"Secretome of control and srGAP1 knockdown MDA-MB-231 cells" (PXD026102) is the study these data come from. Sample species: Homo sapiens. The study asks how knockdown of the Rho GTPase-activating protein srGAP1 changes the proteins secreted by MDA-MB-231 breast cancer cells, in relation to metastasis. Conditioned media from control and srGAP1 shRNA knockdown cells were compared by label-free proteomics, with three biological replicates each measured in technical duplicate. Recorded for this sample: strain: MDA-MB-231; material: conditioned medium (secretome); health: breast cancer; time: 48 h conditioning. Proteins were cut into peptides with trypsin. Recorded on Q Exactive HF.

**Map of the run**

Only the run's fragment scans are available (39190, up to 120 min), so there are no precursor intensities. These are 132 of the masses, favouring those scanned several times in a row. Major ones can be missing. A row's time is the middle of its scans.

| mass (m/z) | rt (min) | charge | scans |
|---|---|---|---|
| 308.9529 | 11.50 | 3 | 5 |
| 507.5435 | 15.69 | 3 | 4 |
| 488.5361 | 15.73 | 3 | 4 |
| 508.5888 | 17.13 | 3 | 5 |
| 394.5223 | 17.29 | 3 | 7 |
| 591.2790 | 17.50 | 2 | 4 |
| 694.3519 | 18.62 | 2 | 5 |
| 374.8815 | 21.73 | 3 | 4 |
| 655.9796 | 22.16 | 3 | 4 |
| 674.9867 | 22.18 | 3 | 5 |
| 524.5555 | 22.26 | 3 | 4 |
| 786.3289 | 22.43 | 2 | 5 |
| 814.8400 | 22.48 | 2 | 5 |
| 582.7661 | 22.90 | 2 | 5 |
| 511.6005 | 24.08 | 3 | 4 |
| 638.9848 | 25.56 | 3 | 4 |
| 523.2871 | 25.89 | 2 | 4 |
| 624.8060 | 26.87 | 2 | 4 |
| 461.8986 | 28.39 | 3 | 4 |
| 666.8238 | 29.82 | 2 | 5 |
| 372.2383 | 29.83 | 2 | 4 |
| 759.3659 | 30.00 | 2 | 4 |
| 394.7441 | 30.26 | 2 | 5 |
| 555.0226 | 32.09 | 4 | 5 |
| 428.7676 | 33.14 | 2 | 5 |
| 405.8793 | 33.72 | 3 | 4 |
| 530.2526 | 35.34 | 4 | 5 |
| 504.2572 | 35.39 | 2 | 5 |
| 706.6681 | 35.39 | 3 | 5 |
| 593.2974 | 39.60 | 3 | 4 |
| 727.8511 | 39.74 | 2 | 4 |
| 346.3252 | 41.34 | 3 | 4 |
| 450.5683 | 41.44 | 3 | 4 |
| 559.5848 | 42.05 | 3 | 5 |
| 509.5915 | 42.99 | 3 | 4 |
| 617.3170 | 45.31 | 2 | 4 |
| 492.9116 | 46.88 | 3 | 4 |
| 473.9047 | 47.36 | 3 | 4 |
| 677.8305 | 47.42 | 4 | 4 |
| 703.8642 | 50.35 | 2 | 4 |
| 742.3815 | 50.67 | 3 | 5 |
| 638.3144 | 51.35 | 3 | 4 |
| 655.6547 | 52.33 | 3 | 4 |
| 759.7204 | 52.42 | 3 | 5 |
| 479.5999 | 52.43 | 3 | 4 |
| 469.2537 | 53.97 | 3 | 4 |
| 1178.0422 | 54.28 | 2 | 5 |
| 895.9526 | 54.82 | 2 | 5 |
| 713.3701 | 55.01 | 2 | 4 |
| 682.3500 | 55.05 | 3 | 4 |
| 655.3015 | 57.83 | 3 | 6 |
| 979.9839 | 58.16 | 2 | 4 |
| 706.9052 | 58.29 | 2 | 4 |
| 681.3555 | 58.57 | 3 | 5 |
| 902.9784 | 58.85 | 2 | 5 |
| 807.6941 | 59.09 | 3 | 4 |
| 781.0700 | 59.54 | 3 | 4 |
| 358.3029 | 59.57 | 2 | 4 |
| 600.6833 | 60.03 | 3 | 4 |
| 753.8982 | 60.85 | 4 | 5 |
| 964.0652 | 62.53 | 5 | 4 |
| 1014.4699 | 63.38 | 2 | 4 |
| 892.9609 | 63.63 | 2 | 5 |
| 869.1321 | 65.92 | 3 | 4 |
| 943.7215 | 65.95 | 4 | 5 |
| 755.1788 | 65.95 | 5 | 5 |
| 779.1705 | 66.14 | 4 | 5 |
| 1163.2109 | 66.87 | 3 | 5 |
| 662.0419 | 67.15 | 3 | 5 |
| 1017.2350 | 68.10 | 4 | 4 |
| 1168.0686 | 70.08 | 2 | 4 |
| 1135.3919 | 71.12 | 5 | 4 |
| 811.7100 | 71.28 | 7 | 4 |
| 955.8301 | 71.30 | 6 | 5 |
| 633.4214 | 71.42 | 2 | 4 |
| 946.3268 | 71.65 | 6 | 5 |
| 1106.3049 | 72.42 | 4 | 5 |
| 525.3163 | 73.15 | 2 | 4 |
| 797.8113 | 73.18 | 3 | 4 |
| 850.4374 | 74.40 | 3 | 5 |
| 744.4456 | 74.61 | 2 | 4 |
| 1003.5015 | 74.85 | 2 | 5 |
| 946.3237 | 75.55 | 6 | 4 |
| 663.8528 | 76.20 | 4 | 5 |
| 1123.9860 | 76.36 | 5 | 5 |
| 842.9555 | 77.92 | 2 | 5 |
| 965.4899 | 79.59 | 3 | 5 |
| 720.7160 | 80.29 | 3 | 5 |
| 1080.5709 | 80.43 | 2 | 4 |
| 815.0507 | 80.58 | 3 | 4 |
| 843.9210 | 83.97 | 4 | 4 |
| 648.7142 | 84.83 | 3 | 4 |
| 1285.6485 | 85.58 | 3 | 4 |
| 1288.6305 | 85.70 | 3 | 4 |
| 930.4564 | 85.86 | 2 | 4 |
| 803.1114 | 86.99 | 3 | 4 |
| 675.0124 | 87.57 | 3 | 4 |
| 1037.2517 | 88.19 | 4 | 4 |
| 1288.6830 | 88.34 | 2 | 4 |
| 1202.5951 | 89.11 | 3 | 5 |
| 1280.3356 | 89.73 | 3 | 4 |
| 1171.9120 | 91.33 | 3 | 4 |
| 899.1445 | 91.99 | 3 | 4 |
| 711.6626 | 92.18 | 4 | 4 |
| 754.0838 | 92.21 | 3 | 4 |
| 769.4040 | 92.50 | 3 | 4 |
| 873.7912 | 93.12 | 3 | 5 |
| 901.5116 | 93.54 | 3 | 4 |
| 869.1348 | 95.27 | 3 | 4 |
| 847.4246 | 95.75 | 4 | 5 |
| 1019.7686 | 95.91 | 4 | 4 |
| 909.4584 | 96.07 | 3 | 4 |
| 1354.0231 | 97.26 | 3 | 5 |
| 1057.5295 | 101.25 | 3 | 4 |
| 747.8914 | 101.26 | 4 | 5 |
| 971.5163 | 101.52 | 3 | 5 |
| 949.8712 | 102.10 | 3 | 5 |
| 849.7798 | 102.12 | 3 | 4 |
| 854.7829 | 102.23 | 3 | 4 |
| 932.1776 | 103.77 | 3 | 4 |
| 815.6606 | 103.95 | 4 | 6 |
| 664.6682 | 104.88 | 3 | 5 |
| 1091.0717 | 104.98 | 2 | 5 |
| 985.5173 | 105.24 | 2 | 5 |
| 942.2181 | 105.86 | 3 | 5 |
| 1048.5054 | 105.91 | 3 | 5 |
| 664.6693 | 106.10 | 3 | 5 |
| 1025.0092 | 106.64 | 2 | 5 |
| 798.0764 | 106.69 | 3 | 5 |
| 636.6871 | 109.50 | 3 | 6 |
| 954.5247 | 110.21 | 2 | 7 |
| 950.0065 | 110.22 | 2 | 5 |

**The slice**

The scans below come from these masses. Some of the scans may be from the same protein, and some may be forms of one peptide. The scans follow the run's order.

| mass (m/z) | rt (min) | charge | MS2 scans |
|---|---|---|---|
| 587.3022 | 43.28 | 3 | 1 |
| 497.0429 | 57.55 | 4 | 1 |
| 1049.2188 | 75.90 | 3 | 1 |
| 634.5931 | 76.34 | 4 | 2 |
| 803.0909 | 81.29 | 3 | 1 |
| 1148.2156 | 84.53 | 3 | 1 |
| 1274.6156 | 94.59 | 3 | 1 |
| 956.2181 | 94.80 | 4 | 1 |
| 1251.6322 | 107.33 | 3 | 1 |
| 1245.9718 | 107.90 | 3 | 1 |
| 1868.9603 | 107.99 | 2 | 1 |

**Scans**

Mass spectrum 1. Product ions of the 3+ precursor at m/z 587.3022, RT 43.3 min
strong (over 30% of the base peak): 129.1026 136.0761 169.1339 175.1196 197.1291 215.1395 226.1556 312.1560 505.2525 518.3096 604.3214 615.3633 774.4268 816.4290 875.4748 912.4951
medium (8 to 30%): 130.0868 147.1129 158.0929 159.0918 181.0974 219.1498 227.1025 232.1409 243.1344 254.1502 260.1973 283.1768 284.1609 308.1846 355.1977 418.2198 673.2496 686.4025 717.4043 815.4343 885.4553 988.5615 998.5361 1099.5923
Top hit: IEC(+57.02)GPKYPEAPPFVR, near certain, 99%
Interpreted peaks: 175.1196 [y1]; 518.3096 [y4]; 615.3633 [y5]; 308.1846 [y5 2+]; 686.4025 [y6]; 912.4951 [y8]; 243.1344 [b2]; 158.0929 [y1-NH3]; 215.1395 [a2]; 283.1768 [int(GPK)]; 136.0761 [imm Y]

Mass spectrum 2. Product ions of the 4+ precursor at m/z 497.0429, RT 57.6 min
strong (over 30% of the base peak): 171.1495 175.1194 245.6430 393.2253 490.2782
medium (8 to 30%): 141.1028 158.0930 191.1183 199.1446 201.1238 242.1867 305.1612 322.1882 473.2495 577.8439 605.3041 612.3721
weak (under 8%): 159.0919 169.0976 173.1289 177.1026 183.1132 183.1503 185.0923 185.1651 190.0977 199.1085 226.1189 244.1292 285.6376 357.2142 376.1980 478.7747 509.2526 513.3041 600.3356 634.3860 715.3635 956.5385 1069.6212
Top hit: VVLKGDVSLKDIIDPAFR, near certain, 99%
Interpreted peaks: 175.1194 [y1]; 322.1882 [y2]; 393.2253 [y3]; 490.2782 [y4]; 245.6430 [y4 2+]; 605.3041 [y5]; 199.1446 [b2]; 612.3721 [b6]; 577.8439 [b11 2+]; 634.3860 [b12 2+]; 158.0930 [y1-NH3]; 305.1612 [y2-NH3]; 376.1980 [y3-NH3]; 473.2495 [y4-NH3]; 171.1495 [a2]; 141.1028 [int(PA-CO)]; 169.0976 [int(PA)]; 173.1289 [int(SL-CO)]; 183.1132 [int(SL-H2O)]; 201.1238 [int(SL)]; 242.1867 [int(LK)]; 244.1292 [int(KD)]; 357.2142 [int(LKD)]

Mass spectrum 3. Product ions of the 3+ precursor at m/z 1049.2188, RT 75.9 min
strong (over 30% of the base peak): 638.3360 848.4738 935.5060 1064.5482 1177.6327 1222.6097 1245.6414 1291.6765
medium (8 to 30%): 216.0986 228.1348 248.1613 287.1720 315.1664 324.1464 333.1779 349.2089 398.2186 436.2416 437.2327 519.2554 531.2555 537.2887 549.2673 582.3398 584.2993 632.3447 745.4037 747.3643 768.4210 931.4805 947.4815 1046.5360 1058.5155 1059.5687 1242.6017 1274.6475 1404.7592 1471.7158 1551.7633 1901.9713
Top hit: GSAVYAIFLHWPENGVLNLESPITTSTTK, near certain, 99%
Interpreted peaks: 248.1613 [y2]; 349.2089 [y3]; 436.2416 [y4]; 537.2887 [y5]; 638.3360 [y6]; 848.4738 [y8]; 935.5060 [y9]; 1064.5482 [y10]; 1177.6327 [y11]; 1291.6765 [y12]; 1404.7592 [y13]; 216.0986 [b3]; 315.1664 [b4]; 549.2673 [b6]; 1059.5687 [b10]; 1245.6414 [b11]; 1046.5360 [y10-H2O]; 1274.6475 [y12-NH3]; 531.2555 [b6-H2O]; 287.1720 [a4]; 228.1348 [int(LN)]; 324.1464 [int(HW)]; 398.2186 [int(FLH)]; 437.2327 [int(LHW)]; 584.2993 [int(FLHW)]

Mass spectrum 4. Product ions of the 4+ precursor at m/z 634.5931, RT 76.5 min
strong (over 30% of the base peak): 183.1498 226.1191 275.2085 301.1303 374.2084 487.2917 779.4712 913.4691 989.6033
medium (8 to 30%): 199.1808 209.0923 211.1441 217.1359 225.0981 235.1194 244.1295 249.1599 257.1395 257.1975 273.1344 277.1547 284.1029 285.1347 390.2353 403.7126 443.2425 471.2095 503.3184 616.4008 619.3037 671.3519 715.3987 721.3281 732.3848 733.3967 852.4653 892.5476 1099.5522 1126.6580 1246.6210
Top hit: YGLYHSLLEWFHPLYLLDKK, very likely, 90%
Interpreted peaks: 275.2085 [y2]; 390.2353 [y3]; 503.3184 [y4]; 616.4008 [y5]; 779.4712 [y6]; 892.5476 [y7]; 989.6033 [y8]; 1126.6580 [y9]; 721.3281 [b6]; 257.1975 [y2-H2O]; 374.2084 [int(PLY)]; 487.2917 [int(PLYL)]; 715.3987 [int(PLYLLD)]

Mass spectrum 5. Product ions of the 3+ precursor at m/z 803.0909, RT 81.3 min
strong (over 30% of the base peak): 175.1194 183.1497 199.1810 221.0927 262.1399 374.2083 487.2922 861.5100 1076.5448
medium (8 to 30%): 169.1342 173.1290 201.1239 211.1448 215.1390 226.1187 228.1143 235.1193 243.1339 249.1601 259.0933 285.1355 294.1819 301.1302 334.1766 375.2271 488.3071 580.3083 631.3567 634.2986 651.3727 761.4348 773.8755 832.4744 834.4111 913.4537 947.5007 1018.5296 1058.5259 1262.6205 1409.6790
Compared with scan 4, the neutral mass is about 128.09 Da lighter. Shifted by that mass: scan 4's y3 to 262.1399 (y2 here), y4 to 375.2271 (y3 here), y5 to 488.3071 (y4 here), y6 to 651.3727 (y5 here), y8 to 861.5100 (y7 here).
Top hit: YGLYHSLLEWFHPLYLLDK, near certain, 99%
Interpreted peaks: 262.1399 [y2]; 375.2271 [y3]; 488.3071 [y4]; 651.3727 [y5]; 861.5100 [y7]; 221.0927 [b2]; 334.1766 [b3]; 634.2986 [b5]; 834.4111 [b7]; 947.5007 [b8]; 1076.5448 [b9]; 1262.6205 [b10]; 1409.6790 [b11]; 773.8755 [b12 2+]; 1058.5259 [b9-H2O]; 173.1290 [int(SL-CO)]; 183.1497 [int(PL-CO)]; 201.1239 [int(SL)]; 211.1448 [int(PL)]; 215.1390 [int(LE-CO)]; 235.1193 [int(HP)]; 243.1339 [int(LE)]; 285.1355 [int(FH)]; 301.1302 [int(YH)]; 374.2083 [int(PLY)]; 487.2922 [int(PLYL)]

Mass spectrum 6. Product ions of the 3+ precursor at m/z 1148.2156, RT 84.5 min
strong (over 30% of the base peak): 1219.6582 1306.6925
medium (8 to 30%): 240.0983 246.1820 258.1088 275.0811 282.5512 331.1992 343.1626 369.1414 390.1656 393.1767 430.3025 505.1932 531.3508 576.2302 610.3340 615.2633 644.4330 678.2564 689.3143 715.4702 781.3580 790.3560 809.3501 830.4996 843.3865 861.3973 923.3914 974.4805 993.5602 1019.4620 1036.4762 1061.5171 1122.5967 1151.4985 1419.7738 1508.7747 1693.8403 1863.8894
Top hit: TQYMDGINIDIEQEVNC(+57.02)LSPEYDALTALVK, very likely, 90%
Interpreted peaks: 246.1820 [y2]; 430.3025 [y4]; 531.3508 [y5]; 644.4330 [y6]; 715.4702 [y7]; 830.4996 [y8]; 993.5602 [y9]; 1122.5967 [y10]; 1219.6582 [y11]; 610.3340 [y11 2+]; 1306.6925 [y12]; 1419.7738 [y13]; 1693.8403 [y15]; 393.1767 [b3]; 809.3501 [b7]; 923.3914 [b8]; 1036.4762 [b9]; 1151.4985 [b10]; 678.2564 [b6-H2O]; 781.3580 [a7]; 240.0983 [int(EQ-H2O)]; 258.1088 [int(EQ)]; 275.0811 [int(NC(+57.02))]; 343.1626 [int(NID)]; 390.1656 [int(PEY)]; 505.1932 [int(PEYD)]; 576.2302 [int(PEYDA)]; 689.3143 [int(PEYDAL)]

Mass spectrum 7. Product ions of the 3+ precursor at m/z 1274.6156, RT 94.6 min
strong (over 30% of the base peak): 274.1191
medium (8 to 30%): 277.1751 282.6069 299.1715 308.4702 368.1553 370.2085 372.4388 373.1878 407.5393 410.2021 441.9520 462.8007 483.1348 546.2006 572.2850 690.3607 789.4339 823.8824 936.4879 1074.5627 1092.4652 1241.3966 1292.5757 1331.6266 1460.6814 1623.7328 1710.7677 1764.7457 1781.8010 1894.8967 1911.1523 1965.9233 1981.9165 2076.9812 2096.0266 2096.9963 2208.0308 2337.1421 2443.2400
Top hit: SWVQAQGAC(+57.02)QELGAQLLSLASYEEEHFVANMLNK, very likely, 90%
Interpreted peaks: 690.3607 [y6]; 789.4339 [y7]; 936.4879 [y8]; 1331.6266 [y11]; 1460.6814 [y12]; 1623.7328 [y13]; 1710.7677 [y14]; 1781.8010 [y15]; 1894.8967 [y16]; 1981.9165 [y17]; 274.1191 [b2]; 373.1878 [b3]; 572.2850 [b5]; 2076.9812 [y18-H2O]; 299.1715 [int(VQA)]; 370.2085 [int(LGAQ)]

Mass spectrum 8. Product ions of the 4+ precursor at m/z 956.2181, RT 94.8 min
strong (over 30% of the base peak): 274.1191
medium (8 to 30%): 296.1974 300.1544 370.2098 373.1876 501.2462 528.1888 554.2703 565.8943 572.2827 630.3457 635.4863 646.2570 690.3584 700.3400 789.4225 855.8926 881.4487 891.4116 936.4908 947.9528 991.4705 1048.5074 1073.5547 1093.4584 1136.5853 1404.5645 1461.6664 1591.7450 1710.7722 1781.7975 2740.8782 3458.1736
The same neutral mass as scan 7, in a different charge state and at about the same time. Recurring here: that scan's b2, b3, b5, y6, y7, y8, y14 and y15.
Top hit: SWVQAQGAC(+57.02)QELGAQLLSLASYEEEHFVANMLNK, very likely, 90%
Interpreted peaks: 690.3584 [y6]; 789.4225 [y7]; 936.4908 [y8]; 1073.5547 [y9]; 1710.7722 [y14]; 855.8926 [y14 2+]; 1781.7975 [y15]; 891.4116 [y15 2+]; 947.9528 [y16 2+]; 991.4705 [y17 2+]; 274.1191 [b2]; 373.1876 [b3]; 501.2462 [b4]; 572.2827 [b5]; 700.3400 [b6]; 554.2703 [b5-H2O]; 300.1544 [int(ELG)]; 370.2098 [int(LGAQ)]

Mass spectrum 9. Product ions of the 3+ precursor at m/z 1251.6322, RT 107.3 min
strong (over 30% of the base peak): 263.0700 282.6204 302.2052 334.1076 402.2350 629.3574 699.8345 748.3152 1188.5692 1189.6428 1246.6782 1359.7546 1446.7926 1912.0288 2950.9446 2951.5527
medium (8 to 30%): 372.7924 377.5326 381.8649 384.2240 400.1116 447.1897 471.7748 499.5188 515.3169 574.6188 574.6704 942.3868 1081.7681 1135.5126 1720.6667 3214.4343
Top hit: DM(+15.99)ALSDVTEESEIISELVQTVSLGGNYLLNIGPTK with an M+1 precursor, toss-up, 55%; or DM(+15.99)ALSDVTEESEIISELVQ(+0.98)TVSLGGNYLLNIGPTK, long shot, 30%
The 1 Da shift has two readings: isotope or deamidation.
Interpreted peaks for the first candidate: 402.2350 [y4]; 515.3169 [y5]; 629.3574 [y6]; 1189.6428 [y11]; 1246.6782 [y12]; 1359.7546 [y13]; 1446.7926 [y14]; 263.0700 [b2]; 334.1076 [b3]; 447.1897 [b4]; 748.3152 [b7]; 384.2240 [y4-H2O]

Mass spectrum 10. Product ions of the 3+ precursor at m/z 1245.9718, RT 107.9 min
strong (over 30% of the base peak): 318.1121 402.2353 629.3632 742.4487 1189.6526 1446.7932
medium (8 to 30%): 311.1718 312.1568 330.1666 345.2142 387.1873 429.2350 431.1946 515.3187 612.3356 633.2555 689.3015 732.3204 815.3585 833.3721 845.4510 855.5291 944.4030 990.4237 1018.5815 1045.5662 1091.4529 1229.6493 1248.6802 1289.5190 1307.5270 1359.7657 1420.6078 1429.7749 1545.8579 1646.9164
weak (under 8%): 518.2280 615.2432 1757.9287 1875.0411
Top hit: DMALSDVTEESEIISELVQTVSLGGNYLLNIGPTK, near certain, 99%
Interpreted peaks: 345.2142 [y3]; 402.2353 [y4]; 515.3187 [y5]; 629.3632 [y6]; 742.4487 [y7]; 855.5291 [y8]; 1018.5815 [y9]; 1189.6526 [y11]; 1359.7657 [y13]; 1446.7932 [y14]; 1545.8579 [y15]; 1646.9164 [y16]; 318.1121 [b3]; 431.1946 [b4]; 518.2280 [b5]; 633.2555 [b6]; 732.3204 [b7]; 833.3721 [b8]; 1091.4529 [b10]; 1307.5270 [b12]; 1420.6078 [b13]; 612.3356 [y6-NH3]; 1229.6493 [y12-NH3]; 1429.7749 [y14-NH3]; 1757.9287 [y17-NH3]; 615.2432 [b6-H2O]; 815.3585 [b8-H2O]; 944.4030 [b9-H2O]; 1289.5190 [b12-H2O]; 312.1568 [int(VTE-H2O)]; 330.1666 [int(VTE)]; 387.1873 [int(ALSD)]; 429.2350 [int(SELV)]

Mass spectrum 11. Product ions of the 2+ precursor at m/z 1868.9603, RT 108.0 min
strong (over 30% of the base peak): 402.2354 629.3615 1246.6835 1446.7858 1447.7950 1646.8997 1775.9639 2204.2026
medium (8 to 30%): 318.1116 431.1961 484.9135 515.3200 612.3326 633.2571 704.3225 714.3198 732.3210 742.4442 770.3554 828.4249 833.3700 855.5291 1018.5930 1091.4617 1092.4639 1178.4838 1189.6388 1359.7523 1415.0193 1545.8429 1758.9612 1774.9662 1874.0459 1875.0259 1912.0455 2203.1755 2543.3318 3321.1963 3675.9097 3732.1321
Top hit: DMALSDVTEESEIISELVQTVSLGGNYLLNIGPTK with an M+1 precursor, near certain, 98%
Interpreted peaks: 402.2354 [y4]; 515.3200 [y5]; 629.3615 [y6]; 742.4442 [y7]; 855.5291 [y8]; 1018.5930 [y9]; 1189.6388 [y11]; 1246.6835 [y12]; 1359.7523 [y13]; 1446.7858 [y14]; 1545.8429 [y15]; 1646.8997 [y16]; 1774.9662 [y17]; 1874.0459 [y18]; 2203.1755 [y21]; 318.1116 [b3]; 431.1961 [b4]; 633.2571 [b6]; 732.3210 [b7]; 833.3700 [b8]; 1091.4617 [b10]; 1178.4838 [b11]; 612.3326 [y6-NH3]; 714.3198 [b7-H2O]; 704.3225 [a7]; 1092.4639 [b10 iso1]; 1447.7950 [y14 iso1]; 1775.9639 [y17 iso1]

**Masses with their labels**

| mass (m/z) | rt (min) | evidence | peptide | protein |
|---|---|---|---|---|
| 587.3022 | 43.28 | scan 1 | IEC(+57.02)GPKYPEAPPFVR | UBE2V1 |
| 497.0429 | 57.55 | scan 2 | VVLKGDVSLKDIIDPAFR | CTBS |
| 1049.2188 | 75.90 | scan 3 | GSAVYAIFLHWPENGVLNLESPITTSTTK | FUCA1 |
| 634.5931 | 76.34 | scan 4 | YGLYHSLLEWFHPLYLLDKK | FUCA1 |
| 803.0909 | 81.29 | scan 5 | YGLYHSLLEWFHPLYLLDK | FUCA1 |
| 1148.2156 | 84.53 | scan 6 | TQYMDGINIDIEQEVNC(+57.02)LSPEYDALTALVK | CTBS |
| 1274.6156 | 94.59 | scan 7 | SWVQAQGAC(+57.02)QELGAQLLSLASYEEEHFVANMLNK | MRC2 |
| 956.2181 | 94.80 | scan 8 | SWVQAQGAC(+57.02)QELGAQLLSLASYEEEHFVANMLNK | MRC2 |
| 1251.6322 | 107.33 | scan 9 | DM(+15.99)ALSDVTEESEIISELVQTVSLGGNYLLNIGPTK with an M+1 precursor (uncertain) | FUCA1 |
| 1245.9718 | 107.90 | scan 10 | DMALSDVTEESEIISELVQTVSLGGNYLLNIGPTK | FUCA1 |
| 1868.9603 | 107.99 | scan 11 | DMALSDVTEESEIISELVQTVSLGGNYLLNIGPTK with an M+1 precursor | FUCA1 |

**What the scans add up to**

- Scans 2 and 6: 2 peptides of Di-N-acetylchitobiase (CTBS, Q01459). These scans cover residues 102-119 and 132-161 of its 385 residues.
- Scans 3, 4, 5, 9, 10 and 11: 4 peptides of Tissue alpha-L-fucosidase (FUCA1, P04066). These scans cover residues 179-198, 309-343 and 392-420 of its 466 residues.